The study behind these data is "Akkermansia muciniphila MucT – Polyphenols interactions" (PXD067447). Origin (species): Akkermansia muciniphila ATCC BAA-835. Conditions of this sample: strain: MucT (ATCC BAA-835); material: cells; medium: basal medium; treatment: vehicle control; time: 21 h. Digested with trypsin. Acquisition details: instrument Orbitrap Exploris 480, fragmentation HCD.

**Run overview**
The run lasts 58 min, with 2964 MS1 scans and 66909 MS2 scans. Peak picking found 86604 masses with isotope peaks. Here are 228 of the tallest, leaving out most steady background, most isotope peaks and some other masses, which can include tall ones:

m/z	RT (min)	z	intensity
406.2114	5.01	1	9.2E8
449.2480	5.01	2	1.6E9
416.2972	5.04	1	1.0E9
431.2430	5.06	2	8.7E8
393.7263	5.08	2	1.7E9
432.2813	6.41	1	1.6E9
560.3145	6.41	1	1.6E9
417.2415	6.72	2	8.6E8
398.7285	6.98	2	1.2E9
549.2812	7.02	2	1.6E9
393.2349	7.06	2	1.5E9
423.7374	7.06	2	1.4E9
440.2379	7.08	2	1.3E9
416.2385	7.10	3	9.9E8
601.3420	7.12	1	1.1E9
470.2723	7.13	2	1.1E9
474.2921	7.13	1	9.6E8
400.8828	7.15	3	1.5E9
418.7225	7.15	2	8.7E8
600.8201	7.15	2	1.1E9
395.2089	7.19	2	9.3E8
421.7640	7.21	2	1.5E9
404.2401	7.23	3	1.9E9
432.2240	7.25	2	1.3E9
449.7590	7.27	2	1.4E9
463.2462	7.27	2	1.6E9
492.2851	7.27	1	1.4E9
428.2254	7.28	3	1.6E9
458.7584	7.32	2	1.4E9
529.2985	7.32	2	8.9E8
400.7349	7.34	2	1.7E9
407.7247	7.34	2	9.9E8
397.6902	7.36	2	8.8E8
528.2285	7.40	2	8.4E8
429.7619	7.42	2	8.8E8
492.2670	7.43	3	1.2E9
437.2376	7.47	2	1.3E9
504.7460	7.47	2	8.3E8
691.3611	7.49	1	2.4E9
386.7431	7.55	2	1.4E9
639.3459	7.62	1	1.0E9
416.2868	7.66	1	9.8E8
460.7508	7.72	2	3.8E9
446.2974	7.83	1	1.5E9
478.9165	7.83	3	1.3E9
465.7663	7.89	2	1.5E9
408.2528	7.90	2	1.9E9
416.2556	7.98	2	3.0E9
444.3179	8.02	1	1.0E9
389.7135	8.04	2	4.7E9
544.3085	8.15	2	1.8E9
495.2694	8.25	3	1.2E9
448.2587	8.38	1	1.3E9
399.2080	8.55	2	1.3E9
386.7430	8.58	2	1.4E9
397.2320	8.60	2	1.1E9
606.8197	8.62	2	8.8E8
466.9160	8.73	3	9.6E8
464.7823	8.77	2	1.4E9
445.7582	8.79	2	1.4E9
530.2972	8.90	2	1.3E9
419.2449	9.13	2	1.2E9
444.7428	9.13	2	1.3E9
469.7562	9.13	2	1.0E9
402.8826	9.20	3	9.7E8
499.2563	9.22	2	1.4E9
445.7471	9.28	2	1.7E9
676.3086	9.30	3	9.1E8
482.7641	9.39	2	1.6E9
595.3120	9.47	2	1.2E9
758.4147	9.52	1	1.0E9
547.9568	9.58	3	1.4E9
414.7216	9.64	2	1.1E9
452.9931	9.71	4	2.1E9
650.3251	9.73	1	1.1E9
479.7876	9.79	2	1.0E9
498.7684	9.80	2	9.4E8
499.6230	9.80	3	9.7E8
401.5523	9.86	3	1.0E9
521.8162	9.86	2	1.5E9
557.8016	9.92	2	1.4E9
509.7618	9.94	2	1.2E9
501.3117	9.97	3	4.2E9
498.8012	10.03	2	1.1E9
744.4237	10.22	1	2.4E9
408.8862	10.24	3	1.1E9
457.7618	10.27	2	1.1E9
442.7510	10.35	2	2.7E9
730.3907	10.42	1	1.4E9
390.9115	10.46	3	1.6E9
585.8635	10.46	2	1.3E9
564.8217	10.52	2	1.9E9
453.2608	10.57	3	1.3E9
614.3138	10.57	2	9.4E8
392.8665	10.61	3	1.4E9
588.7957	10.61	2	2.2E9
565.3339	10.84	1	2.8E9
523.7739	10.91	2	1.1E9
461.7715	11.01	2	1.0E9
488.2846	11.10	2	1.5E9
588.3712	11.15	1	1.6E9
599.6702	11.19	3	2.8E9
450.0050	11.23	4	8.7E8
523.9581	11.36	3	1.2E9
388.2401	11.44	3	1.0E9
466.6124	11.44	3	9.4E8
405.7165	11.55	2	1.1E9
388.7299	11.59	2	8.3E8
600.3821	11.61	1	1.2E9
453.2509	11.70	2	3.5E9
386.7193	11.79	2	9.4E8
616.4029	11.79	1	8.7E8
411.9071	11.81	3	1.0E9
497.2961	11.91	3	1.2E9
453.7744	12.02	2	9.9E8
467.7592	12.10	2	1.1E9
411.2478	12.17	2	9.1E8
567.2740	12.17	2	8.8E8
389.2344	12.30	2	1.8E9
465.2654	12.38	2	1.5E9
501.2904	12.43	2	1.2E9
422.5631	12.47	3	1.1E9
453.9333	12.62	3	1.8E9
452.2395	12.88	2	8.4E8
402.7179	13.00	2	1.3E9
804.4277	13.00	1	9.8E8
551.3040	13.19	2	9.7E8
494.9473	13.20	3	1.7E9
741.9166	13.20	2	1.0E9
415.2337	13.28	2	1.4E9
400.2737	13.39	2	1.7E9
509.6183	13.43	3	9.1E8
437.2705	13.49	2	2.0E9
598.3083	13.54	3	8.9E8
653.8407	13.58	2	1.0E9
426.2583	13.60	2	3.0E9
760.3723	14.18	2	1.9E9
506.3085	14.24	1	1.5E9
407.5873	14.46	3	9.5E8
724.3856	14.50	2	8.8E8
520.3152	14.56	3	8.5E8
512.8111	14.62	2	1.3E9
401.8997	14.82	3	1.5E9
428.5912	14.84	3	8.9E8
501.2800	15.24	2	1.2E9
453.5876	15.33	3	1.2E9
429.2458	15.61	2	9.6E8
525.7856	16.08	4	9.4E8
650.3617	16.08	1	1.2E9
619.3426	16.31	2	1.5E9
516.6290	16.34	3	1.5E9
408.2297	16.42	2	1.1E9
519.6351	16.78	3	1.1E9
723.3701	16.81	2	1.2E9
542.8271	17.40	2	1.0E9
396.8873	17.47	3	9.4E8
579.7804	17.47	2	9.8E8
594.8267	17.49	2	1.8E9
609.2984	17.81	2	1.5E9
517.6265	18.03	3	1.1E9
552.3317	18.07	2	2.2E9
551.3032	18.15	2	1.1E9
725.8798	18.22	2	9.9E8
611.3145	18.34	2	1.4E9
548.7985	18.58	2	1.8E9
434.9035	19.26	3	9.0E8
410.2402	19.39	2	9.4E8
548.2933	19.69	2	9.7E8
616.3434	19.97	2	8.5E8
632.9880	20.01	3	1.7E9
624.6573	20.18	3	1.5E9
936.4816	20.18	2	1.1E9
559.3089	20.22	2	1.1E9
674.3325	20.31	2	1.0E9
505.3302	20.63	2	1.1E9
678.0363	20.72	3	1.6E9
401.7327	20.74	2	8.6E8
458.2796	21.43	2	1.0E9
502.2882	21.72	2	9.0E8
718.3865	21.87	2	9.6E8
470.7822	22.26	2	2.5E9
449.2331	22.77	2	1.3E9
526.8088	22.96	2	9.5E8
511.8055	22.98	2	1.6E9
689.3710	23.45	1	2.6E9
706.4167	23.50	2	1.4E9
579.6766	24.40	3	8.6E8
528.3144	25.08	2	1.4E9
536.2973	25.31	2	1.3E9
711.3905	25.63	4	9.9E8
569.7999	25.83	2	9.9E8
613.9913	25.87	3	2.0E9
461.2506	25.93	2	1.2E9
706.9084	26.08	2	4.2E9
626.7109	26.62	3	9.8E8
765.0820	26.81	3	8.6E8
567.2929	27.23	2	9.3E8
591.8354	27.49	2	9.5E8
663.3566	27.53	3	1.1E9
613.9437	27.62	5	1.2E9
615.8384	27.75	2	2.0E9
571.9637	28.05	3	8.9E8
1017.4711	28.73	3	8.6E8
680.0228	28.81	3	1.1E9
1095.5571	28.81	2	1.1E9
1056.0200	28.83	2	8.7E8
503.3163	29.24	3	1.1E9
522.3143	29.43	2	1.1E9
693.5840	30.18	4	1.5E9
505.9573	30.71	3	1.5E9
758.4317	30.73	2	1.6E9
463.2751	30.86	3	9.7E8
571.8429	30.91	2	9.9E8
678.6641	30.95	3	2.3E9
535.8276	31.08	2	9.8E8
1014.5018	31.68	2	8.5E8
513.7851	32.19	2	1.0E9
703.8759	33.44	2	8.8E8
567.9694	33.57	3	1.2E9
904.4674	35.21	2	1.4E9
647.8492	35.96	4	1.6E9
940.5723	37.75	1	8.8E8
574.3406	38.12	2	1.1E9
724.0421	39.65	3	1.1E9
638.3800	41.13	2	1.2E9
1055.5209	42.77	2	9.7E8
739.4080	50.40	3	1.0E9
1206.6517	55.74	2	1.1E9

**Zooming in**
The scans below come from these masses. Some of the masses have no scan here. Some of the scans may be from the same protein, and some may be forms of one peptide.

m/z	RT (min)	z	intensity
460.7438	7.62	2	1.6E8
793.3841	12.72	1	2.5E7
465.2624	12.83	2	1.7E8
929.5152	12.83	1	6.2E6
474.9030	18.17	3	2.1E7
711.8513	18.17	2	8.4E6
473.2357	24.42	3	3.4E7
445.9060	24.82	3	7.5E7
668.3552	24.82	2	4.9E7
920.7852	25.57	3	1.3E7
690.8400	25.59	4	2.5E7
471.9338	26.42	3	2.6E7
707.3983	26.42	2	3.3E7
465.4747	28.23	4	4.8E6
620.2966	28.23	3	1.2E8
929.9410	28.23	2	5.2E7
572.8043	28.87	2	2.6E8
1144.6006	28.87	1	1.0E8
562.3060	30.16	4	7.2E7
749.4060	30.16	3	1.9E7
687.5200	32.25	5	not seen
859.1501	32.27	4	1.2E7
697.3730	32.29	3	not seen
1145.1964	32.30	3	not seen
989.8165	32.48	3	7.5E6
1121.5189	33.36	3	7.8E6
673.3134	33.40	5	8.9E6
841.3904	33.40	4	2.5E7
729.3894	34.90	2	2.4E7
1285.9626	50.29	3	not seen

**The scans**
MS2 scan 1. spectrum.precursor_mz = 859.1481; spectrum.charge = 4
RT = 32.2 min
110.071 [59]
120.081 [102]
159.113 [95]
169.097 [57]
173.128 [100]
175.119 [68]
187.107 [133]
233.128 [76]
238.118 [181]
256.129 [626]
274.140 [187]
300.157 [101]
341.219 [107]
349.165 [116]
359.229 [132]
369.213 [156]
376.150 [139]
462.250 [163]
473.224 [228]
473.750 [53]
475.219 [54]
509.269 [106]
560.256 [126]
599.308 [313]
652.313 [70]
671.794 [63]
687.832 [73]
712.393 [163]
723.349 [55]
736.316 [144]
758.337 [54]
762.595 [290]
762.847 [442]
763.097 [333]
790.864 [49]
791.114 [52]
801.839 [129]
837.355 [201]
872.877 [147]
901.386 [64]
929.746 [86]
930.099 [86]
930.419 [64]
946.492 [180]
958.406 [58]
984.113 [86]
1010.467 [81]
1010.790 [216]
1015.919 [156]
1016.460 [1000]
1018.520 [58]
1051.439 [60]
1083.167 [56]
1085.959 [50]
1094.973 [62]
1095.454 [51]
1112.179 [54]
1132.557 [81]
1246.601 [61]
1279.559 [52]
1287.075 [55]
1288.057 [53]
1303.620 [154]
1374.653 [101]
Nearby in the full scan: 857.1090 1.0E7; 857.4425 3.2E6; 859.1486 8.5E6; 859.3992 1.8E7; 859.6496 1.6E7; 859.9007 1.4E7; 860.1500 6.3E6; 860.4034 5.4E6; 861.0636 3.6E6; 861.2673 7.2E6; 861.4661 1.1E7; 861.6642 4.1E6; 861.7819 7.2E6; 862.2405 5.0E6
Assigned peaks: immonium H = 110.071, immonium F = 120.081, a2 = 159.113, b2-H2O = 169.097, y1 = 175.119, b2 = 187.107, b3-H2O = 256.129, b3 = 274.140, y4^2 = 300.157, y2 = 349.165, b4-H2O = 369.213, PYD internal = 376.150, y3 = 462.250, y7^2 = 473.750, PYDV internal = 475.219, y8^2 = 509.269, y4 = 599.308, y11^2 = 652.313, y12^2 = 687.832, y5 = 712.393, y13^2 = 723.349, y27^4 = 790.864, y27^4 13C = 791.114, y24^3 = 929.746, y7 = 946.492, y25^3 = 984.113, y26^3 = 1016.460, y28^3 = 1083.167, y29^3 = 1112.179, y9 = 1132.557, y10 = 1246.601, b24-NH3^2 = 1279.559, y22^2 = 1287.075, b24^2 = 1288.057, y11 = 1303.620, y12 = 1374.653
Rank 1: VSSLPYDVMNHREAEEMAAGNDASFLHIC[Propionamide]R
Chance of being right: 0.90
Source protein: DUF1015 domain-containing protein (Amuc_0704, B2UQ06)

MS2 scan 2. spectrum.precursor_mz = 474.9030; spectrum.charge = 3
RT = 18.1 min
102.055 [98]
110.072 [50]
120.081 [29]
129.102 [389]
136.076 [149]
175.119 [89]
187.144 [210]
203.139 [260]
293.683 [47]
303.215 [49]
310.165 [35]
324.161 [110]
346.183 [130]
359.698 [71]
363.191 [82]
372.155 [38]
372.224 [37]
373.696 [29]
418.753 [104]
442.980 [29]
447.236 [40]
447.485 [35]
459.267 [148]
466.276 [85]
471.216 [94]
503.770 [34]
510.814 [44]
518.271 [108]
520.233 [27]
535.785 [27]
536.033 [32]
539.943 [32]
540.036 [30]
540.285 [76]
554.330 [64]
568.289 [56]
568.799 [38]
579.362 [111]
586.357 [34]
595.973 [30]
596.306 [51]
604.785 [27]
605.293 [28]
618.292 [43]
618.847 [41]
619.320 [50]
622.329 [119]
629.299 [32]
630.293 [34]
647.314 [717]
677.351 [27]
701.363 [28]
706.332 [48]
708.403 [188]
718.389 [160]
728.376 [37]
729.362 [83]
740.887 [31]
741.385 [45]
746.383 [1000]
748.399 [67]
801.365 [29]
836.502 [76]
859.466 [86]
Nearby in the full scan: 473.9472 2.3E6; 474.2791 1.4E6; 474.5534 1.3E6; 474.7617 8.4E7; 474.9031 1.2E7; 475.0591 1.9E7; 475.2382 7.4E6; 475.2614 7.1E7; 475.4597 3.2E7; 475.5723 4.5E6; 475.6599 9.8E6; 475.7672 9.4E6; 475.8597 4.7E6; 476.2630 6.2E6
Assigned peaks: immonium E = 102.055, immonium H = 110.072, immonium F = 120.081, immonium Y = 136.076, y1 = 175.119, y3 = 346.183, y4 = 459.267, y5 = 622.329, b7 = 801.365
Rank 1: AKHEFGMYLNGR
Chance of being right: 0.90
Source protein: DUF1015 domain-containing protein (Amuc_0704, B2UQ06)

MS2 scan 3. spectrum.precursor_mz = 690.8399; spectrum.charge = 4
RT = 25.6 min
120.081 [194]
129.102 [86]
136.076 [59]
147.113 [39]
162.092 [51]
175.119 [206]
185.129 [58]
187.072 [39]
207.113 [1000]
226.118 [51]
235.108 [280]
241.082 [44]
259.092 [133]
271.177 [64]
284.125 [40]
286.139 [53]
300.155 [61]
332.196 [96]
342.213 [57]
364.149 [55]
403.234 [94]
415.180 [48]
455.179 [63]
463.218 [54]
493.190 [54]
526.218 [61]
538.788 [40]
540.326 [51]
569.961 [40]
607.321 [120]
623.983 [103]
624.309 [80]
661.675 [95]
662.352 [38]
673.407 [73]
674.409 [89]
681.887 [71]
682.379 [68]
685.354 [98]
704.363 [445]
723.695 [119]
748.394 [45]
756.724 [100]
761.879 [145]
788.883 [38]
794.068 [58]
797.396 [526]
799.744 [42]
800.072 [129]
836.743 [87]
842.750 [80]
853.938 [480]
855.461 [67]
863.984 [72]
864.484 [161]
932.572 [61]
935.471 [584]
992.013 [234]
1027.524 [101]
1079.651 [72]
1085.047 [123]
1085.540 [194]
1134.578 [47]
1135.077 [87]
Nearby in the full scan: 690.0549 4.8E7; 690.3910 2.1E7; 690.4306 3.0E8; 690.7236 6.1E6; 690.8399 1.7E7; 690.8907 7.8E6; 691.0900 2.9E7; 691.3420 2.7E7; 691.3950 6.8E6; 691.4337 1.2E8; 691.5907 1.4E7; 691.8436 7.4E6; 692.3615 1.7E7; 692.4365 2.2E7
Assigned peaks: immonium F = 120.081, immonium Y = 136.076, y1 = 175.119, AL internal = 185.129, DA internal = 187.072, a2 = 207.113, b2 = 235.108, EE-H2O internal = 241.082, EE internal = 259.092, VDA internal = 286.139, DAL internal = 300.155, b3 = 364.149, EVDA internal = 415.180, DALY internal = 463.218, b4 = 493.190, y11^2 = 538.788, y12^2 = 607.321, y18^3 = 623.983, y19^3 = 661.675, y20^3 = 685.354, y14^2 = 704.363, y21^3 = 723.695, y8 = 748.394, y22^3 = 756.724, y15^2 = 761.879, y16-NH3^2 = 788.883, y16^2 = 797.396, y23^3 = 799.744, y24^3 = 842.750, y17^2 = 853.938, y18^2 = 935.471, y19^2 = 992.013, y20^2 = 1027.524, y21^2 = 1085.047, y21^2 13C = 1085.540, y22^2 = 1134.578, y22^2 13C = 1135.077
Rank 1: SFEEVDALYIADGHHRTASSAAVSAR
Chance of being right: 0.99
Source protein: DUF1015 domain-containing protein (Amuc_0704, B2UQ06)

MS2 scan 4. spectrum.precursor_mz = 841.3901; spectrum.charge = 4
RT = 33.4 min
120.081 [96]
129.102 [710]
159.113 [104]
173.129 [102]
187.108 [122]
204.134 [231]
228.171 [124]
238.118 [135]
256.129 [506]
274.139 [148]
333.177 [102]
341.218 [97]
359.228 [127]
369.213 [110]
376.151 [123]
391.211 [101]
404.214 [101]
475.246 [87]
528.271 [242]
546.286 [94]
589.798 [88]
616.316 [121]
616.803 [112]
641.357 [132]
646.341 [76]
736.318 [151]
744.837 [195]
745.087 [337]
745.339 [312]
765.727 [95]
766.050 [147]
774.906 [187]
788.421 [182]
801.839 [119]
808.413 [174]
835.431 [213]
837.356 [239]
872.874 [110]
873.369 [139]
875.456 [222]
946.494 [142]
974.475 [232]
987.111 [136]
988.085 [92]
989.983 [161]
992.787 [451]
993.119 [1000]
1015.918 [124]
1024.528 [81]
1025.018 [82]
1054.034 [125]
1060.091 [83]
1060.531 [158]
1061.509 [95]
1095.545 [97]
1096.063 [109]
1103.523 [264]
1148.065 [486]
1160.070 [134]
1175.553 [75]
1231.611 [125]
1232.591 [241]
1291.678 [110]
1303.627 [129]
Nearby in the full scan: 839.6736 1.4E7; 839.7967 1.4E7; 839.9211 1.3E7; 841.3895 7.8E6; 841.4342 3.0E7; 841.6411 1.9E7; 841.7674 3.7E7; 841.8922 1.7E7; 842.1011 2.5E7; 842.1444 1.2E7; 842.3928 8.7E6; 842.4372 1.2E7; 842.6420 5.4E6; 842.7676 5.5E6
Relative to scan 1, this peptide measures about 71.03 Da lighter. The peaks in common include scan 1's b2 and b3. Shifted by that mass: scan 1's y3 to 391.211, y4 to 528.271, y5 to 641.357, y7 to 875.456, y9 to 1061.509.
Assigned peaks: immonium F = 120.081, a2 = 159.113, b2 = 187.108, b3-H2O = 256.129, b3 = 274.139, b4-H2O = 369.213, PYD internal = 376.151, y3 = 391.211, y4 = 528.271, y11^2 = 616.803, y5 = 641.357, y14-NH3^2 = 744.837, y14-NH3^2 13C = 745.339, y6 = 788.421, y7 = 875.456, y8 = 946.494, b9-H2O = 974.475, y26^3 = 992.787, y26^3 13C = 993.119, y9 = 1061.509, y10 = 1175.553, y11 = 1232.591, y12 = 1303.627
Rank 1: VSSLPYDVMNHREAEEMAAGNDASFLHICR
Chance of being right: 0.90
Source protein: DUF1015 domain-containing protein (Amuc_0704, B2UQ06)
Probable second peptide in the scan: VKGMKEFEQTLKEGEELAAAEGK/3 at m/z 841.43, with y2 = 204.134, b2 = 228.171, y3 = 333.177, y4 = 404.214, y6 = 546.286, y11 = 1103.523, y12 = 1231.611, b11 = 1291.678

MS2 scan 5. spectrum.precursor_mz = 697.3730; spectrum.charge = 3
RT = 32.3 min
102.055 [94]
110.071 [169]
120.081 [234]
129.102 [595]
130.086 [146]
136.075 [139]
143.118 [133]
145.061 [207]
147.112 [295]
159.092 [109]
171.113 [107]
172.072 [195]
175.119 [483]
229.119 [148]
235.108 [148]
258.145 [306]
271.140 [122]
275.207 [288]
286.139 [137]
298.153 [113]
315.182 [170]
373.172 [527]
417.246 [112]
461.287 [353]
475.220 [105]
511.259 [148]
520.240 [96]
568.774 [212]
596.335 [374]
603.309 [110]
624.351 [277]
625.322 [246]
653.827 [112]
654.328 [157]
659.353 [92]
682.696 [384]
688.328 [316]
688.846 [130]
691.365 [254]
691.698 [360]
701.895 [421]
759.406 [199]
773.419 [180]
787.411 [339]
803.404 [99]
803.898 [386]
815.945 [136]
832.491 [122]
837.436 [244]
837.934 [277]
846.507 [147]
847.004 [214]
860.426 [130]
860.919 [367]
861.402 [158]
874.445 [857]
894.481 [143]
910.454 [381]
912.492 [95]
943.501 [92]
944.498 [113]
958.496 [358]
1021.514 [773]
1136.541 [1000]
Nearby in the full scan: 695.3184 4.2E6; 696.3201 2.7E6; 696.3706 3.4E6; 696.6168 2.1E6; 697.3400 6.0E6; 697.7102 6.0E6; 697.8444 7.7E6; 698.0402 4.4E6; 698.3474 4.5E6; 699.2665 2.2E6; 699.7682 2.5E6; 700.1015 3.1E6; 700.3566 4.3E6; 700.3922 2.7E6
Assigned peaks: immonium E = 102.055, immonium F = 120.081, y1 = 175.119, y3 = 417.246, y16^3 = 596.335, y5 = 603.309, b12^2 = 659.353, b6 = 688.328, parent-H2O^3 = 691.365, parent-NH3^3 = 691.698, y13^2 = 701.895, y14^2 = 759.406, y7 = 773.419, y15^2 = 815.945, b16^2 = 837.436, b16^2 13C = 837.934, y8-NH3 = 912.492, b18^2 = 958.496
Rank 1: TSDRIDFVGGIRGLGELER
Chance of being right: 0.90
Source protein: DUF1015 domain-containing protein (Amuc_0704, B2UQ06)
Probable second peptide in the scan: SGLDFSYYWKK/2 at m/z 697.34, with b2 = 145.061, y1 = 147.112, b3 = 258.145, y2 = 275.207, b4 = 373.172, y3 = 461.287, b5 = 520.240, y4 = 624.351, y5 = 787.411, y6 = 874.445, y7 = 1021.514, y8 = 1136.541

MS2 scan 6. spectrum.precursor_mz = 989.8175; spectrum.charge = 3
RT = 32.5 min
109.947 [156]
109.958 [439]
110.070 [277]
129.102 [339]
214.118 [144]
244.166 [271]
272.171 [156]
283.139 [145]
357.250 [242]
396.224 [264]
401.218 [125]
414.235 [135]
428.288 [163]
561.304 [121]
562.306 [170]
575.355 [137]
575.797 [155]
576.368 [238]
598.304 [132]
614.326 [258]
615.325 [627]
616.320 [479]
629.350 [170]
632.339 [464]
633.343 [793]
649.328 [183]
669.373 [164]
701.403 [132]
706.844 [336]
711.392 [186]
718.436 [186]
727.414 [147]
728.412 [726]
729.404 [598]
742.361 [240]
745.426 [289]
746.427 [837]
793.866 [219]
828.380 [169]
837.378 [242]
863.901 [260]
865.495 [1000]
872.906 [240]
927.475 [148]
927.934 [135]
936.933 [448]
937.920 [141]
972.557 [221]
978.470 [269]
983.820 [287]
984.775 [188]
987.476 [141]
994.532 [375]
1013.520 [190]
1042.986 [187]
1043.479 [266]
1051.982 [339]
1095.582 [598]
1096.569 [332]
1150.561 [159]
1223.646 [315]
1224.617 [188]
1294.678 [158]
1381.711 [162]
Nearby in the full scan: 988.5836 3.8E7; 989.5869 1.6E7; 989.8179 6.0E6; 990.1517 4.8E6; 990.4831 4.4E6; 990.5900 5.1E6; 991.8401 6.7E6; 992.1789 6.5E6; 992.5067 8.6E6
Assigned peaks: immonium H = 110.070, b9^2 = 575.797, b10^2 = 649.328, y5 = 669.373, b11^2 = 706.844, b12^2 = 742.361, b13^2 = 793.866, b14-H2O^2 = 828.380, b14^2 = 837.378, b15-H2O^2 = 863.901, y7 = 865.495, b15^2 = 872.906, b16-H2O^2 = 927.934, b16^2 = 936.933, parent-H2O^3 = 983.820, y8 = 994.532, b8 = 1013.520, b18-H2O^2 = 1042.986, b18-H2O^2 13C = 1043.479, b18^2 = 1051.982, y9 = 1095.582, y10 = 1223.646, y11 = 1294.678, y12 = 1381.711
Rank 1: EKELDRIEHFDACSAQTEPVFLAYR
Chance of being right: 0.98
Source protein: DUF1015 domain-containing protein (Amuc_0704, B2UQ06)

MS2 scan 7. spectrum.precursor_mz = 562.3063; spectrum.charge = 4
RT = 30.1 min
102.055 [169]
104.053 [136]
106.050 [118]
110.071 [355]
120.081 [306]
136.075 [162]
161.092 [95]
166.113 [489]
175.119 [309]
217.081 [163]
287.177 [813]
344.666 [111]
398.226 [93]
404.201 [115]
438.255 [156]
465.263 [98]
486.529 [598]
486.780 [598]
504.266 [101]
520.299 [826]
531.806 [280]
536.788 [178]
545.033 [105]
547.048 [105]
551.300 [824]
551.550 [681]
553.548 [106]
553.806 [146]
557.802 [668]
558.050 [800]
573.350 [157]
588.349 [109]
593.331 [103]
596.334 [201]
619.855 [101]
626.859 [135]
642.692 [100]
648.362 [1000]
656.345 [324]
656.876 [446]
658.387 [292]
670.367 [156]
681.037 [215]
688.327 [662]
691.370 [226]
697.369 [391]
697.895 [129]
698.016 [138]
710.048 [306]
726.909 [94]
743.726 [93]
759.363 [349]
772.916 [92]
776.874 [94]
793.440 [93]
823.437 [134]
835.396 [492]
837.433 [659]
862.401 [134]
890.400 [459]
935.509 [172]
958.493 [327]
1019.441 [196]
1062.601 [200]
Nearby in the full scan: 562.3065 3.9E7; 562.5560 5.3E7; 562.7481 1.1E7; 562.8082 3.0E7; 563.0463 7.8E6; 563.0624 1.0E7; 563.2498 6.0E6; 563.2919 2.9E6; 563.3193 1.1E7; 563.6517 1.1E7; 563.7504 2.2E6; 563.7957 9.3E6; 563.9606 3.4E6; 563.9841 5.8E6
Against scan 5, the neutral mass is about 156.10 Da heavier. Shared peaks include scan 5's b6, b16^2, b18^2 and y1. Moved by the same mass, divided by the ion's charge: scan 5's y3 to 573.350 (y4 here), y16^3 to 648.362 (y17^3 here).
Assigned peaks: immonium E = 102.055, immonium F = 120.081, a2 = 161.092, y2^2 = 166.113, y1 = 175.119, y4^2 = 287.177, b6^2 = 344.666, y12^3 = 438.255, y8^2 = 465.263, y17^4 = 486.529, y17^4 13C = 486.780, y14^3 = 520.299, parent-H2O^4 = 557.802, parent-NH3^4 = 558.050, y4 = 573.350, y16^3 = 596.334, y11-NH3^2 = 619.855, y17^3 = 648.362, y12^2 = 656.876, b6 = 688.327, b19^3 = 691.370, y13-NH3^2 = 697.895, b15^2 = 772.916, b7 = 835.396, b16^2 = 837.433, b18^2 = 958.493
Rank 1: TSDRIDFVGGIRGLGELERR
Chance of being right: 0.99
Source protein: DUF1015 domain-containing protein (Amuc_0704, B2UQ06)

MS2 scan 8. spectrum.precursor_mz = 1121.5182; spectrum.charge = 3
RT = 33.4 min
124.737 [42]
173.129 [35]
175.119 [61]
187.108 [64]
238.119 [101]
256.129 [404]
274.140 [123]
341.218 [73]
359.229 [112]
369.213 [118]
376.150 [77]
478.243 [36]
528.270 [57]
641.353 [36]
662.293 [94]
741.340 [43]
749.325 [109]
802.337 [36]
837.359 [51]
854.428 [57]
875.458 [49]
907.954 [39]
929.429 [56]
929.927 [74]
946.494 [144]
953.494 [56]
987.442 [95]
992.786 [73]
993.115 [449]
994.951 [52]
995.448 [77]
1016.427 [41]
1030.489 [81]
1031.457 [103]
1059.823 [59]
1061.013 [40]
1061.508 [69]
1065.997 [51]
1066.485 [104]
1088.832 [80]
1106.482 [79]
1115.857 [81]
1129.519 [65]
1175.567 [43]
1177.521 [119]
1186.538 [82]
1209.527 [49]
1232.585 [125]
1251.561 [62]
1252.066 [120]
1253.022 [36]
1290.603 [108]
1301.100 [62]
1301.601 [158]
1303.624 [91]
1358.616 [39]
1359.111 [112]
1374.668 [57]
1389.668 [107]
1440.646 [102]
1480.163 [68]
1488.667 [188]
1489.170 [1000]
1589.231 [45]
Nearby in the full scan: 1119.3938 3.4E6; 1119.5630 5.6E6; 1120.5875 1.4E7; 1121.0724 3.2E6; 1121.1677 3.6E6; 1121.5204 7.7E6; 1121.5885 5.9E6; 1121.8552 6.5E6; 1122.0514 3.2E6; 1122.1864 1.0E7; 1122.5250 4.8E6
Same neutral mass as scan 4, in a different charge state and at about the same time. Recurring here: that scan's y4, y5, y7, y8, y9, y10, y11 and y12.
Assigned peaks: y1 = 175.119, b2 = 187.108, b3-H2O = 256.129, b3 = 274.140, b4-H2O = 369.213, PYD internal = 376.150, y4 = 528.270, y5 = 641.353, y7 = 875.458, b16^2 = 929.429, b16^2 13C = 929.927, y8 = 946.494, b17^2 = 994.951, b17^2 13C = 995.448, y9 = 1061.508, b19^2 = 1065.997, parent-NH3^3 = 1115.857, y10 = 1175.567, y21-NH3^2 = 1177.521, y11 = 1232.585, y22^2 = 1251.561, y22^2 13C = 1252.066, y23^2 = 1301.100, y23^2 13C = 1301.601, y12 = 1303.624, y24^2 = 1358.616, y24^2 13C = 1359.111, y13 = 1374.668, y26-NH3^2 = 1480.163, y26^2 = 1488.667
Rank 1: VSSLPYDVMNHREAEEMAAGNDASFLHICR
Chance of being right: 0.99
Source protein: DUF1015 domain-containing protein (Amuc_0704, B2UQ06)

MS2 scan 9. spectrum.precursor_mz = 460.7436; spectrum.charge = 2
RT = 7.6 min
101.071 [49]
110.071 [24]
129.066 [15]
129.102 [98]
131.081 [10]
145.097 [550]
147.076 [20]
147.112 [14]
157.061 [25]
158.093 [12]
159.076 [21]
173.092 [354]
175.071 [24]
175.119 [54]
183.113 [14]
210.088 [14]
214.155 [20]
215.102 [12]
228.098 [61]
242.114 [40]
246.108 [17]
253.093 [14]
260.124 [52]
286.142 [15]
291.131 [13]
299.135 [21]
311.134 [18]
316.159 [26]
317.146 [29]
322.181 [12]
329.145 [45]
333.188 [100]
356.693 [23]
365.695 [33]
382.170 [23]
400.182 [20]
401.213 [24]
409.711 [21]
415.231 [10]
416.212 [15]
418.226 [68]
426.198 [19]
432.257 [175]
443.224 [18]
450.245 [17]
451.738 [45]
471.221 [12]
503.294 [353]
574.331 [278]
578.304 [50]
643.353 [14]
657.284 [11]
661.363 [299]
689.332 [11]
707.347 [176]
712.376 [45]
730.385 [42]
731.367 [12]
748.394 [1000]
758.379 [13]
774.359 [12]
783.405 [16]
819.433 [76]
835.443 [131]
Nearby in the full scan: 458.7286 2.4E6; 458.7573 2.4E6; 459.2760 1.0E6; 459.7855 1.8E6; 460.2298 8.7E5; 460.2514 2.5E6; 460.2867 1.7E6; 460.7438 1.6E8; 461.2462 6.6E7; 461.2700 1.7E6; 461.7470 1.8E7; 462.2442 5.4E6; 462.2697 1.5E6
Assigned peaks: AS-CO internal = 131.081, a2 = 145.097, SS-CO internal = 147.076, SS-H2O internal = 157.061, y1-NH3 = 158.093, AS internal = 159.076, b2 = 173.092, SS internal = 175.071, y1 = 175.119, ASS-H2O internal = 228.098, b3-H2O = 242.114, ASS internal = 246.108, b3 = 260.124, y3-NH3 = 316.159, ASSA internal = 317.146, y7-H2O^2 = 322.181, b4-H2O = 329.145, y3 = 333.188, y8-H2O^2 = 365.695, b5-H2O = 400.182, y9-H2O^2 = 401.213, y4-NH3 = 415.231, y4 = 432.257, parent-H2O^2 = 451.738, b6-H2O = 471.221, y5 = 503.294, y6 = 574.331, y7-H2O = 643.353, y7 = 661.363, y8-H2O = 730.385, y8-NH3 = 731.367, y8 = 748.394, y9 = 819.433
Rank 1: TASSAAVSAR
Chance of being right: 0.99
Source protein: DUF1015 domain-containing protein (Amuc_0704, B2UQ06)

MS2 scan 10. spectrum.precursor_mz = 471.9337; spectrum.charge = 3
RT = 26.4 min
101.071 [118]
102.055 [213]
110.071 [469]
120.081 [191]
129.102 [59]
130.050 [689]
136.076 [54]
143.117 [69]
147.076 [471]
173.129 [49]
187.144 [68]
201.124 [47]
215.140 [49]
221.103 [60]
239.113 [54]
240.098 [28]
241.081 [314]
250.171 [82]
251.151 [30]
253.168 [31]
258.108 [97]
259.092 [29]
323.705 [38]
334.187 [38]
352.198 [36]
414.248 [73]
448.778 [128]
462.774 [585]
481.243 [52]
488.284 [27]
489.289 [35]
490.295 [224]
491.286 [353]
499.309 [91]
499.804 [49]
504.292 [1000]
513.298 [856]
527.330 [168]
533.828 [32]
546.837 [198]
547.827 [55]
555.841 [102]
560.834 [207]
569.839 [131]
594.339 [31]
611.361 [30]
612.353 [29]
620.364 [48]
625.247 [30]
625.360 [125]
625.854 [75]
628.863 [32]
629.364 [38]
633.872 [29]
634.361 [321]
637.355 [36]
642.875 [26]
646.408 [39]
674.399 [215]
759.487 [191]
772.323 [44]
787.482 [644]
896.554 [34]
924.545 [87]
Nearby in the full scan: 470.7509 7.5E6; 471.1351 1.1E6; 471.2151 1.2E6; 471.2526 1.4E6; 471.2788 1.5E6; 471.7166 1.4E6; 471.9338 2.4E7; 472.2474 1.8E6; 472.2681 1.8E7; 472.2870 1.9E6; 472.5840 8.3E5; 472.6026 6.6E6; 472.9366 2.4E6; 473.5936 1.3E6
Assigned peaks: immonium Q = 101.071, immonium E = 102.055, immonium H = 110.071, immonium F = 120.081, y1-NH3 = 130.050, y1 = 147.076, TI-CO internal = 187.144, TI internal = 215.140, HT-H2O internal = 221.103, HT internal = 239.113, IH internal = 251.151, b2-NH3 = 253.168, y2-H2O = 258.108, y2-NH3 = 259.092, IHT-H2O internal = 334.187, IHT internal = 352.198, b4 = 414.248, b8^2 = 462.774, HTIE internal = 481.243, b9-H2O^2 = 504.292, b9^2 = 513.298, b5 = 527.330, b10-H2O^2 = 560.834, b10^2 = 569.839, b11-H2O^2 = 625.360, b11-NH3^2 = 625.854, b11^2 = 634.361, a6 = 646.408, b6 = 674.399, a7 = 759.487, b7 = 787.482, b8 = 924.545
Rank 1: LRSGLFIHTIEQ
Chance of being right: 0.99
Source protein: DUF1015 domain-containing protein (Amuc_0704, B2UQ06)

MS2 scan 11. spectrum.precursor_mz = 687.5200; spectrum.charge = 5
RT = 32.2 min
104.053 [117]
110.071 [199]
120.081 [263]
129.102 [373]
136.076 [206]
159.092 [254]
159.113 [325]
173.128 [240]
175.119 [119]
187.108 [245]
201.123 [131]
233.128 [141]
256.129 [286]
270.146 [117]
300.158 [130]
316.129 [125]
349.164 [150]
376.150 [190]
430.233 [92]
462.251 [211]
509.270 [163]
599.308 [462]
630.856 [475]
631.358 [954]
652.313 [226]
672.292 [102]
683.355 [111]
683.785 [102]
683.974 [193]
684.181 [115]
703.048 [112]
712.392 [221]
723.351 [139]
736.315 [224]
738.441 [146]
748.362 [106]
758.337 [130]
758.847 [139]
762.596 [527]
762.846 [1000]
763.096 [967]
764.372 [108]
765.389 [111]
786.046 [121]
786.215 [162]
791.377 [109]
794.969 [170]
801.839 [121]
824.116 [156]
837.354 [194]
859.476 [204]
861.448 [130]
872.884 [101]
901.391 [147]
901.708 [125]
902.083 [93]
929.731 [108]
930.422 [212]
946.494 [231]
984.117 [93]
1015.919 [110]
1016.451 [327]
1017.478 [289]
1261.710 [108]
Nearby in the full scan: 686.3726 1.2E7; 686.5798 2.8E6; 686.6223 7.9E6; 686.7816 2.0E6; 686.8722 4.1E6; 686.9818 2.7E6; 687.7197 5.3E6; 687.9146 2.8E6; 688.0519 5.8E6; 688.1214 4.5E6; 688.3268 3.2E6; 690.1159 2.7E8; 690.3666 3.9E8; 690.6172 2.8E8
Assigned peaks: immonium M = 104.053, immonium H = 110.071, immonium F = 120.081, immonium Y = 136.076, a2 = 159.113, y1 = 175.119, b2 = 187.108, b3-H2O = 256.129, y4^2 = 300.158, y2 = 349.164, PYD internal = 376.150, y6^2 = 430.233, y3 = 462.251, y8^2 = 509.270, y4 = 599.308, y11^2 = 652.313, y5 = 712.392, y13^2 = 723.351, b14-H2O^2 = 791.377, y7 = 946.494, y25^3 = 984.117, y26^3 = 1016.451
Rank 1: VSSLPYDVMNHREAEEMAAGNDASFLHIC[Propionamide]R
Chance of being right: 0.40
Source protein: DUF1015 domain-containing protein (Amuc_0704, B2UQ06), if the peptide is right

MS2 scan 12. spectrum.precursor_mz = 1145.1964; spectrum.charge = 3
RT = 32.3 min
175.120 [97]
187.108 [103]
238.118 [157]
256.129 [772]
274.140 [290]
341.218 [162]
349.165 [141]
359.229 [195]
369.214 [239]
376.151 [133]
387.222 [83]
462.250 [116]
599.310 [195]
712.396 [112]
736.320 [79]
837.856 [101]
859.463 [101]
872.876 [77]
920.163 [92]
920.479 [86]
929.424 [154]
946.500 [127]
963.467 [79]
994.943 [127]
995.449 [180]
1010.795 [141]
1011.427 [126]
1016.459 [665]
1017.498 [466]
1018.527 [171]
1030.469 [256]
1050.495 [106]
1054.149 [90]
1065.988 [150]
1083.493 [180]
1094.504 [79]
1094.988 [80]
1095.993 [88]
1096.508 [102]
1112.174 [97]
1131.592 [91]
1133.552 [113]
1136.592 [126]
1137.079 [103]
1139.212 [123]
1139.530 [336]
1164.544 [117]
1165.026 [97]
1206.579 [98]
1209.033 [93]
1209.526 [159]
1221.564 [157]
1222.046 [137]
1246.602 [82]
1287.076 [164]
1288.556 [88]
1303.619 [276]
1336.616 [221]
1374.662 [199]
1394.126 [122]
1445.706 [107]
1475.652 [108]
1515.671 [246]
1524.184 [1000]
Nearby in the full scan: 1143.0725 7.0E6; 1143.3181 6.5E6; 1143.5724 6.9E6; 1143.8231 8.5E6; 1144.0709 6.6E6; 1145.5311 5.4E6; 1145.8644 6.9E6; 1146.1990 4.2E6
Same neutral mass as scan 1, in a different charge state and at about the same time. Recurring here: scan 1's y4, y5, y7, y10, y11, y12, y22^2 and y29^3.
Assigned peaks: y1 = 175.120, b2 = 187.108, b3-H2O = 256.129, b3 = 274.140, y2 = 349.165, a4 = 359.229, b4-H2O = 369.214, PYD internal = 376.151, b4 = 387.222, y3 = 462.250, y4 = 599.310, y5 = 712.396, y6 = 859.463, b16^2 = 929.424, y7 = 946.500, b17^2 = 994.943, b17^2 13C = 995.449, b18^2 = 1030.469, y27^3 = 1054.149, b19^2 = 1065.988, b20^2 = 1094.504, y19^2 = 1095.993, y29^3 = 1112.174, parent-H2O^3 = 1139.212, parent-NH3^3 = 1139.530, y20^2 = 1164.544, b22^2 = 1209.033, b22^2 13C = 1209.526, y21^2 = 1221.564, y10 = 1246.602, y22^2 = 1287.076, y11 = 1303.619, y23^2 = 1336.616, y12 = 1374.662, y24^2 = 1394.126, y13 = 1445.706, y25^2 = 1475.652, y26-NH3^2 = 1515.671, y26^2 = 1524.184
Rank 1: VSSLPYDVMNHREAEEMAAGNDASFLHIC[Propionamide]R
Chance of being right: 0.90
Source protein: DUF1015 domain-containing protein (Amuc_0704, B2UQ06)

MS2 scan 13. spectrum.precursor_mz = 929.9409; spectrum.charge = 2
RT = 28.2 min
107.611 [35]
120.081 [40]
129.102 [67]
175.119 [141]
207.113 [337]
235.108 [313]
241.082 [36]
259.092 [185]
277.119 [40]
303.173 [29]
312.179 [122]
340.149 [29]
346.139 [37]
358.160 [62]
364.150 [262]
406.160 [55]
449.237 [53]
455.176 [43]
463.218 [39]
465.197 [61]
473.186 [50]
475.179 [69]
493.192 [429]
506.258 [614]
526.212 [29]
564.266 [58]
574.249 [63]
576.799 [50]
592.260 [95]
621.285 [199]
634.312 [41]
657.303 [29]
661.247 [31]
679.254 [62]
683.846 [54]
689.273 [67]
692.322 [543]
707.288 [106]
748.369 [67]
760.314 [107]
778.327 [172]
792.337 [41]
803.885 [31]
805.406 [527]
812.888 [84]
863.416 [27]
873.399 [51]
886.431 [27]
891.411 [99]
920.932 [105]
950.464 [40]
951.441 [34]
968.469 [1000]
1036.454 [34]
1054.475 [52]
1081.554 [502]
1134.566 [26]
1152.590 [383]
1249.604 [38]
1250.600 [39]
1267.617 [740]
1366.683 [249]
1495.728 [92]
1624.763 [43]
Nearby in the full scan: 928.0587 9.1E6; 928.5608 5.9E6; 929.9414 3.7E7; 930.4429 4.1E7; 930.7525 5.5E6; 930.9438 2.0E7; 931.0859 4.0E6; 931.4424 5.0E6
Relative to scan 3, this peptide measures about 901.46 Da lighter. The peaks in common include that scan's b2, b3, b4 and y1. Shifted by that mass, divided by the ion's charge: that scan's y20^2 to 576.799 (y10^2 here), y21^2 to 634.312 (y11^2 here), y22^2 to 683.846 (y12^2 here).
Assigned peaks: immonium F = 120.081, y1 = 175.119, a2 = 207.113, b2 = 235.108, EE-H2O internal = 241.082, EE internal = 259.092, FE internal = 277.119, y2 = 312.179, EEV-H2O internal = 340.149, b3-H2O = 346.139, EEV internal = 358.160, b3 = 364.150, FEE internal = 406.160, y3 = 449.237, DALY internal = 463.218, a4 = 465.197, EEVD internal = 473.186, b4-H2O = 475.179, b4 = 493.192, y4 = 506.258, a5 = 564.266, b5-H2O = 574.249, y10^2 = 576.799, b5 = 592.260, y5 = 621.285, y11^2 = 634.312, y12^2 = 683.846, b6-H2O = 689.273, y6 = 692.322, b6 = 707.288, y13^2 = 748.369, b7-H2O = 760.314, b7 = 778.327, y14-H2O^2 = 803.885, y7 = 805.406, y14^2 = 812.888, a8 = 863.416, b8-H2O = 873.399, y15^2 = 886.431, b8 = 891.411, parent-H2O^2 = 920.932, y8-H2O = 950.464, y8-NH3 = 951.441, y8 = 968.469, b9-H2O = 1036.454, b9 = 1054.475, y9 = 1081.554, y10 = 1152.590, y11-H2O = 1249.604, y11-NH3 = 1250.600, y11 = 1267.617, y12 = 1366.683, y13 = 1495.728, y14 = 1624.763
Rank 1: SFEEVDALYIADGHHR
Chance of being right: 0.99
Source protein: DUF1015 domain-containing protein (Amuc_0704, B2UQ06)

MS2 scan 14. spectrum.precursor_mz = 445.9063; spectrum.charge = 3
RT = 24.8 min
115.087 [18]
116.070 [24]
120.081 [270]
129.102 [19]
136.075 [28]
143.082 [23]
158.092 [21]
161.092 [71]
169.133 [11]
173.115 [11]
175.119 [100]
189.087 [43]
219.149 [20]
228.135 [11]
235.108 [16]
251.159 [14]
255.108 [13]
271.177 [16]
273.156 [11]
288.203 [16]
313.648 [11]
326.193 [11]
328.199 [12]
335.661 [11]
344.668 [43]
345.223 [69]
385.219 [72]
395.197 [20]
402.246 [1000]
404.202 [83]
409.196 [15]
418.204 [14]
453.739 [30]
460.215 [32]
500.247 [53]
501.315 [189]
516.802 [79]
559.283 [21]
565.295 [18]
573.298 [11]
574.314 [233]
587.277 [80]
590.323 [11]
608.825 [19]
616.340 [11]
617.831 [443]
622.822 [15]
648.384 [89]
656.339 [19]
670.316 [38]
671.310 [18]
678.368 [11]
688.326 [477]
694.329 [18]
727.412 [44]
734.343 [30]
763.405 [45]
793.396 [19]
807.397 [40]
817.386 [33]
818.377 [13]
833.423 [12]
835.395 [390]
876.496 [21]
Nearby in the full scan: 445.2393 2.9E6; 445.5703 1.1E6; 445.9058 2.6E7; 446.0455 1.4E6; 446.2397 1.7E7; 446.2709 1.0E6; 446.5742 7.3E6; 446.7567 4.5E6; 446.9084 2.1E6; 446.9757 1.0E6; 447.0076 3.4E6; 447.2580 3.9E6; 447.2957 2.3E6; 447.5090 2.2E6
Relative to scan 7, the neutral mass is about 910.50 Da lighter. Shared peaks include that scan's b6, b6^2, b7 and y1.
Assigned peaks: immonium F = 120.081, y1-NH3 = 158.092, a2 = 161.092, y3^2 = 173.115, y1 = 175.119, b2 = 189.087, GGI internal = 228.135, y5^2 = 251.159, y2-NH3 = 271.177, y2 = 288.203, y3-NH3 = 328.199, b6-H2O^2 = 335.661, b6^2 = 344.668, y3 = 345.223, y4-NH3 = 385.219, y4 = 402.246, b7-H2O^2 = 409.196, b7^2 = 418.204, b4 = 460.215, DRID internal = 500.247, y5 = 501.315, y9^2 = 516.802, b5 = 573.298, y10^2 = 574.314, y11-H2O^2 = 608.825, y11^2 = 617.831, y6 = 648.384, b6-H2O = 670.316, b6 = 688.326, y7 = 763.405, a7 = 807.397, b7-H2O = 817.386, b7 = 835.395, y8 = 876.496
Rank 1: TSDRIDFVGGIR
Chance of being right: 0.99
Source protein: DUF1015 domain-containing protein (Amuc_0704, B2UQ06)

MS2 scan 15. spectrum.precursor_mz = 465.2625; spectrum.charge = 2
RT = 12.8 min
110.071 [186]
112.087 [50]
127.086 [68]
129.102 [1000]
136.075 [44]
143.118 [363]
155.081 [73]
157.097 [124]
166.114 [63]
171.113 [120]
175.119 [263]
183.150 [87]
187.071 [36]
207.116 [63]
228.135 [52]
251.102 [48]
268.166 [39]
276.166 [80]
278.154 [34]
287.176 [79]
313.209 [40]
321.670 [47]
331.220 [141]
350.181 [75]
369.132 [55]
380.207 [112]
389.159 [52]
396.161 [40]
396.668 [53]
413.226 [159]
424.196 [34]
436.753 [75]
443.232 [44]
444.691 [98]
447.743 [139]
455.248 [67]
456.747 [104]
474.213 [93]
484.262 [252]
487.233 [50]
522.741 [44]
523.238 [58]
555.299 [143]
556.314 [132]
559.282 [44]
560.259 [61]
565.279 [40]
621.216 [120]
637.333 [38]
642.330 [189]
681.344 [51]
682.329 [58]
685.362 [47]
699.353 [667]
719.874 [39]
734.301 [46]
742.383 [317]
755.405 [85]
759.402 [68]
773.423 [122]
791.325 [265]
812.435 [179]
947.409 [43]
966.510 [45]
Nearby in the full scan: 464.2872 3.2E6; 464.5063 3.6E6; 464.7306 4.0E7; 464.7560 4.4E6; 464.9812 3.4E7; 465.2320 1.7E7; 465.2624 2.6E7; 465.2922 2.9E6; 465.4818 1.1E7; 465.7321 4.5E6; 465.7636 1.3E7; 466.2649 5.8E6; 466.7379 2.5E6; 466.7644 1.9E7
Assigned peaks: immonium R-NH3 = 112.087, a2 = 143.118, b2 = 171.113, y1 = 175.119, b3 = 228.135, y4^2 = 287.176, y2-H2O = 313.209, y2 = 331.220, y6^2 = 380.207, y7^2 = 436.753, y3-NH3 = 443.232, parent-NH3^2 = 456.747, y4-NH3 = 556.314, y5-NH3 = 685.362, y6-NH3 = 742.383, b7 = 755.405, y6 = 759.402
Rank 1: GLGELERR
Chance of being right: 0.99
Source protein: DUF1015 domain-containing protein (Amuc_0704, B2UQ06)
Probable second peptide in the scan: GVCQHHDLGPLGSAAHTR/4 at m/z 464.73, with b2 = 157.097, y2 = 276.166, y3 = 413.226, y4 = 484.262, y5 = 555.299, y6 = 642.330, y7 = 699.353, y8 = 812.435, b9 = 947.409, y10 = 966.510

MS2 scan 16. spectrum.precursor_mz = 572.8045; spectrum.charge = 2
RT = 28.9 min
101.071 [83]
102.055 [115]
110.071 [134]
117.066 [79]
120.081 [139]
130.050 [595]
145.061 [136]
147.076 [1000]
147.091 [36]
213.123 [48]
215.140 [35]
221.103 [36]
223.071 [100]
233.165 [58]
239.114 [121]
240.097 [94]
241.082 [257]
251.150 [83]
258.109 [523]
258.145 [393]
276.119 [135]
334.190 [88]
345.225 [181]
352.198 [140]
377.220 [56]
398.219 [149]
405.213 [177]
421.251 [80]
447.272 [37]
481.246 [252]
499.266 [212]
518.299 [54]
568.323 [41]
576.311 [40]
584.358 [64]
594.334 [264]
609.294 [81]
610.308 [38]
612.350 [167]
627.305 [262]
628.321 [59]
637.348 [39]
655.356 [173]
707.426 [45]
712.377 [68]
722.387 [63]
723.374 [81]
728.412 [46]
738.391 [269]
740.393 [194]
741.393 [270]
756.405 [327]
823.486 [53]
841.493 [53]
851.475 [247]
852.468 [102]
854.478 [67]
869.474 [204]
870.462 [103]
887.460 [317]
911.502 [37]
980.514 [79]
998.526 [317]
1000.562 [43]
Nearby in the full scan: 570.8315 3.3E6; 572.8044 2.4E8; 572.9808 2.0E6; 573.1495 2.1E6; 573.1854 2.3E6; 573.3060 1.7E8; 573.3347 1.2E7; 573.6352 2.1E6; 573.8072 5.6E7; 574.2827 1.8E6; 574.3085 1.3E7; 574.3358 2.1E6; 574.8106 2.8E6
Compared with scan 10, this peptide measures about 269.18 Da lighter. The peaks in common include scan 10's y1. Moved by the same mass: that scan's b4 to 145.061 (b2 here), b5 to 258.145 (b3 here), b6 to 405.213 (b4 here), b7 to 518.299 (b5 here), b8 to 655.356 (b6 here).
Assigned peaks: immonium Q = 101.071, immonium E = 102.055, immonium H = 110.071, a2 = 117.066, immonium F = 120.081, y1-NH3 = 130.050, b2 = 145.061, y1 = 147.076, TI internal = 215.140, HT-H2O internal = 221.103, HT internal = 239.114, IH internal = 251.150, y2-H2O = 258.109, b3 = 258.145, y2 = 276.119, IHT-H2O internal = 334.190, IHT internal = 352.198, a4 = 377.220, FIH internal = 398.219, b4 = 405.213, FIHT internal = 499.266, b5 = 518.299, y5-H2O = 609.294, y5 = 627.305, b6-H2O = 637.348, b6 = 655.356, y6-H2O = 722.387, y6-NH3 = 723.374, a7 = 728.412, b7-H2O = 738.391, y6 = 740.393, b7 = 756.405, b8-H2O = 851.475, y7 = 887.460, b9-H2O = 980.514, b9 = 998.526
Rank 1: SGLFIHTIEQ
Chance of being right: 0.99
Source protein: DUF1015 domain-containing protein (Amuc_0704, B2UQ06)

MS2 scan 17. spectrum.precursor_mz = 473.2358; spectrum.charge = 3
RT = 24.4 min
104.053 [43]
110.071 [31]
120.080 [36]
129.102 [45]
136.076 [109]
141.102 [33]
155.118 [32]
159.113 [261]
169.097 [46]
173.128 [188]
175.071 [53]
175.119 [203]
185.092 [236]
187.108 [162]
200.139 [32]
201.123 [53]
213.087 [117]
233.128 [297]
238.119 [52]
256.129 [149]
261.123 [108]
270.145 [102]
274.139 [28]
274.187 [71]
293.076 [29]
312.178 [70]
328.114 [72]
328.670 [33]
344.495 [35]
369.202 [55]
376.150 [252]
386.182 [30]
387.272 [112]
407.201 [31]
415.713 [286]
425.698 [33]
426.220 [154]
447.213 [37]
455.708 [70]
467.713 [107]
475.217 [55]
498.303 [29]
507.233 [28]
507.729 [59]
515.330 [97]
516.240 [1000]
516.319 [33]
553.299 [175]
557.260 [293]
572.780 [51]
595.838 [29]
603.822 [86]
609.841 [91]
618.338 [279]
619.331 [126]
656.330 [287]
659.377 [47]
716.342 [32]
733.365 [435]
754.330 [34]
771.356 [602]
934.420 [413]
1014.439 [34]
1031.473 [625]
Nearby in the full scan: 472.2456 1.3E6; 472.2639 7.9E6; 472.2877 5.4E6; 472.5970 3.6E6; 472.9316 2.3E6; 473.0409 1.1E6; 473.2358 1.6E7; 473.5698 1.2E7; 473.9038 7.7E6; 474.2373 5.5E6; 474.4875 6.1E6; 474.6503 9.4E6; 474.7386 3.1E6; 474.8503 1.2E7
Compared with scan 8, the neutral mass is about 1944.85 Da lighter. The peaks in common include that scan's b2, b3 and y1. Moved by the same mass, divided by the ion's charge: scan 8's y23^2 to 328.670 (y5^2 here), y24^2 to 386.182 (y6^2 here), y26^2 to 516.240 (y8^2 here).
Assigned peaks: immonium M = 104.053, immonium H = 110.071, immonium Y = 136.076, a2 = 159.113, b2-H2O = 169.097, SL-CO internal = 173.128, SS internal = 175.071, y1 = 175.119, b2 = 187.108, SL internal = 201.123, PY-CO internal = 233.128, b3-H2O = 256.129, PY internal = 261.123, b3 = 274.139, y2 = 312.178, y5^2 = 328.670, PYD internal = 376.150, y6^2 = 386.182, y3 = 426.220, y7^2 = 467.713, PYDV internal = 475.217, y8-H2O^2 = 507.233, y8-NH3^2 = 507.729, y8^2 = 516.240, y4 = 557.260, y9^2 = 572.780, y5 = 656.330, y6-NH3 = 754.330, y6 = 771.356, y7 = 934.420, y8-NH3 = 1014.439, y8 = 1031.473
Rank 1: VSSLPYDVMNHR
Chance of being right: 0.99
Source protein: DUF1015 domain-containing protein (Amuc_0704, B2UQ06)

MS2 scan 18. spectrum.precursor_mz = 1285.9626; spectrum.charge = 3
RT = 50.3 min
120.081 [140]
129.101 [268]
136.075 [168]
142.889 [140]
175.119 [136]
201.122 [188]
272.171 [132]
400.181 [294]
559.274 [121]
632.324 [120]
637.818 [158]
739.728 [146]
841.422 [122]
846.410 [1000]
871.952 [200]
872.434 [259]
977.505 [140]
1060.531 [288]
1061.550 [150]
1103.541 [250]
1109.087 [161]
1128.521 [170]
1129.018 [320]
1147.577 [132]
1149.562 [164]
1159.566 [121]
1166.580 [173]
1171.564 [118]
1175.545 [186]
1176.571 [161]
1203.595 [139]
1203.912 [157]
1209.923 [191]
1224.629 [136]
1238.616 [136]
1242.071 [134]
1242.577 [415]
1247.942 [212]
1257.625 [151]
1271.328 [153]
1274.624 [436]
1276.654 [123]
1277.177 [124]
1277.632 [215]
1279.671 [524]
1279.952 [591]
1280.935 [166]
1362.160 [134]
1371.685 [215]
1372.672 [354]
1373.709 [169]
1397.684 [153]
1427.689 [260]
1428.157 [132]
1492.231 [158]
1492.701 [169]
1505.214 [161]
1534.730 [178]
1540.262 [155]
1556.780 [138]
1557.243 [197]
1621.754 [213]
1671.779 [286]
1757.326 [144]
Assigned peaks: immonium F = 120.081, immonium Y = 136.075, y1 = 175.119, a2 = 201.122, y2 = 272.171, b4 = 400.181, y12^2 = 637.818, y8 = 846.410, y10 = 1060.531, y20^2 = 1103.541, b19^2 = 1128.521, b19^2 13C = 1129.018, y31^3 = 1171.564, y11 = 1175.545, b20-NH3^2 = 1176.571, b21^2 = 1242.577, y12-NH3 = 1257.625, y12 = 1274.624, parent-NH3^3 = 1279.952, y13 = 1371.685, y25^2 = 1427.689, y26^2 = 1492.231, b26^2 = 1505.214, y29^2 = 1671.779
Rank 1: DLNGLTEEEFMEKLRTSFDIN[Deamidated]PVDTIPGEGYAPR with an M+1 precursor
Chance of being right: 0.90
Source protein: DUF1015 domain-containing protein (Amuc_0704, B2UQ06)

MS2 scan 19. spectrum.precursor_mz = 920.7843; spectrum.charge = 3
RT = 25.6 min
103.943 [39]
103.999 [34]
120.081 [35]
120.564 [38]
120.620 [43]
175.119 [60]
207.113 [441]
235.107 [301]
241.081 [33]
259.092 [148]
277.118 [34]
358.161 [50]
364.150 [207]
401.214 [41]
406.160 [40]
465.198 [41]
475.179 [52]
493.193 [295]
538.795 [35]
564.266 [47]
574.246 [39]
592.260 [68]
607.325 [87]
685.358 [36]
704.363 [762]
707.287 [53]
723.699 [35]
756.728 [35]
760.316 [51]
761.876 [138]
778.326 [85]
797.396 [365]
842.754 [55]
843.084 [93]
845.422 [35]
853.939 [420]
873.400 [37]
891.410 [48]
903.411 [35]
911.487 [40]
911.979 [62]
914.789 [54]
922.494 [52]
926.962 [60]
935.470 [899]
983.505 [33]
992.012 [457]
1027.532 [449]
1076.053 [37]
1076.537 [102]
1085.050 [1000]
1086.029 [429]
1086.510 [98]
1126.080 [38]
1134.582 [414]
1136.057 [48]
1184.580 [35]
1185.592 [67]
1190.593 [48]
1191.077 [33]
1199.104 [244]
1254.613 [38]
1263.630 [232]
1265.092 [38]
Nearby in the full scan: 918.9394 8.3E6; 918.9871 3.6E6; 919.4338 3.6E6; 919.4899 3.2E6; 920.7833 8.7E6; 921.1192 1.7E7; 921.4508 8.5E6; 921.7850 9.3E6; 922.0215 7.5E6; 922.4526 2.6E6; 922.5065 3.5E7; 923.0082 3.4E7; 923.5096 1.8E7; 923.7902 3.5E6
The same neutral mass as scan 3, in a different charge state and at about the same time. Shared peaks include scan 3's y16^2, y17^2, y18^2, y19^2, y20^2, y21^2, y22^2 and y24^3.
Assigned peaks: immonium F = 120.081, y1 = 175.119, a2 = 207.113, b2 = 235.107, EE-H2O internal = 241.081, EE internal = 259.092, FE internal = 277.118, EEV internal = 358.161, b3 = 364.150, y9-H2O^2 = 401.214, FEE internal = 406.160, a4 = 465.198, b4-H2O = 475.179, b4 = 493.193, y11^2 = 538.795, a5 = 564.266, b5-H2O = 574.246, b5 = 592.260, y12^2 = 607.325, y14^2 = 704.363, b6 = 707.287, b7-H2O = 760.316, y15^2 = 761.876, b7 = 778.326, y16^2 = 797.396, y24^3 = 842.754, y24^3 13C = 843.084, y17-NH3^2 = 845.422, y17^2 = 853.939, b8-H2O = 873.400, b8 = 891.410, y18-NH3^2 = 926.962, y18^2 = 935.470, y19-NH3^2 = 983.505, y19^2 = 992.012, y20^2 = 1027.532, y21-NH3^2 = 1076.537, y21^2 = 1085.050, y22^2 = 1134.582, y23-NH3^2 = 1190.593, y23^2 = 1199.104, y24-H2O^2 = 1254.613, y24^2 = 1263.630
Rank 1: SFEEVDALYIADGHHRTASSAAVSAR
Chance of being right: 0.99
Source protein: DUF1015 domain-containing protein (Amuc_0704, B2UQ06)

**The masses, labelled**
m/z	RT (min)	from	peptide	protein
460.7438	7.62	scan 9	TASSAAVSAR	DUF1015 domain-containing protein (B2UQ06)
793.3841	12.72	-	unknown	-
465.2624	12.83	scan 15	GLGELERR	DUF1015 domain-containing protein (B2UQ06)
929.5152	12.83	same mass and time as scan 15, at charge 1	GLGELERR	DUF1015 domain-containing protein (B2UQ06)
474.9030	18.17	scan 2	AKHEFGMYLNGR	DUF1015 domain-containing protein (B2UQ06)
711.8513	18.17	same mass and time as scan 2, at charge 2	AKHEFGMYLNGR	DUF1015 domain-containing protein (B2UQ06)
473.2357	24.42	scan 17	VSSLPYDVMNHR	DUF1015 domain-containing protein (B2UQ06)
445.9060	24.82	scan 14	TSDRIDFVGGIR	DUF1015 domain-containing protein (B2UQ06)
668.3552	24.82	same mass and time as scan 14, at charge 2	TSDRIDFVGGIR	DUF1015 domain-containing protein (B2UQ06)
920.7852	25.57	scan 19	SFEEVDALYIADGHHRTASSAAVSAR	DUF1015 domain-containing protein (B2UQ06)
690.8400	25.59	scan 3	SFEEVDALYIADGHHRTASSAAVSAR	DUF1015 domain-containing protein (B2UQ06)
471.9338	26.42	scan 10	LRSGLFIHTIEQ	DUF1015 domain-containing protein (B2UQ06)
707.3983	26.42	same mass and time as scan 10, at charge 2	LRSGLFIHTIEQ	DUF1015 domain-containing protein (B2UQ06)
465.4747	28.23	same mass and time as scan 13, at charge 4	SFEEVDALYIADGHHR	DUF1015 domain-containing protein (B2UQ06)
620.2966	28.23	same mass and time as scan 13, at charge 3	SFEEVDALYIADGHHR	DUF1015 domain-containing protein (B2UQ06)
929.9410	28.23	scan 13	SFEEVDALYIADGHHR	DUF1015 domain-containing protein (B2UQ06)
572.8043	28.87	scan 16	SGLFIHTIEQ	DUF1015 domain-containing protein (B2UQ06)
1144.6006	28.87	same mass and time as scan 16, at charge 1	SGLFIHTIEQ	DUF1015 domain-containing protein (B2UQ06)
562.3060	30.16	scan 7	TSDRIDFVGGIRGLGELERR	DUF1015 domain-containing protein (B2UQ06)
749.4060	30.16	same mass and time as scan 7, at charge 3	TSDRIDFVGGIRGLGELERR	DUF1015 domain-containing protein (B2UQ06)
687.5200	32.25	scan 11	VSSLPYDVMNHREAEEMAAGNDASFLHIC[Propionamide]R (only a guess)	DUF1015 domain-containing protein (B2UQ06), if the peptide is right
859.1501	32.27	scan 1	VSSLPYDVMNHREAEEMAAGNDASFLHIC[Propionamide]R	DUF1015 domain-containing protein (B2UQ06)
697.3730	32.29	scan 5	TSDRIDFVGGIRGLGELER	DUF1015 domain-containing protein (B2UQ06)
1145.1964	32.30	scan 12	VSSLPYDVMNHREAEEMAAGNDASFLHIC[Propionamide]R	DUF1015 domain-containing protein (B2UQ06)
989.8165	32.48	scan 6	EKELDRIEHFDACSAQTEPVFLAYR	DUF1015 domain-containing protein (B2UQ06)
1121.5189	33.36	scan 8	VSSLPYDVMNHREAEEMAAGNDASFLHICR	DUF1015 domain-containing protein (B2UQ06)
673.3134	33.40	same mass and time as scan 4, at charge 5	VSSLPYDVMNHREAEEMAAGNDASFLHICR	DUF1015 domain-containing protein (B2UQ06)
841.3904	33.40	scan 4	VSSLPYDVMNHREAEEMAAGNDASFLHICR	DUF1015 domain-containing protein (B2UQ06)
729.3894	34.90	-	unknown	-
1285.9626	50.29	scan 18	DLNGLTEEEFMEKLRTSFDIN[Deamidated]PVDTIPGEGYAPR with an M+1 precursor	DUF1015 domain-containing protein (B2UQ06)

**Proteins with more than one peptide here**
- Scans 1, 2, 3, 4, 5, 6, 7, 8, 9, 10, 12, 13, 14, 15, 16, 17, 18 and 19: 14 peptides of DUF1015 domain-containing protein (Amuc_0704, B2UQ06). These scans cover residues 20-49, 127-151, 198-223, 261-306, 347-366 and 406-417 of its 417 residues. Scan 11 may belong here too.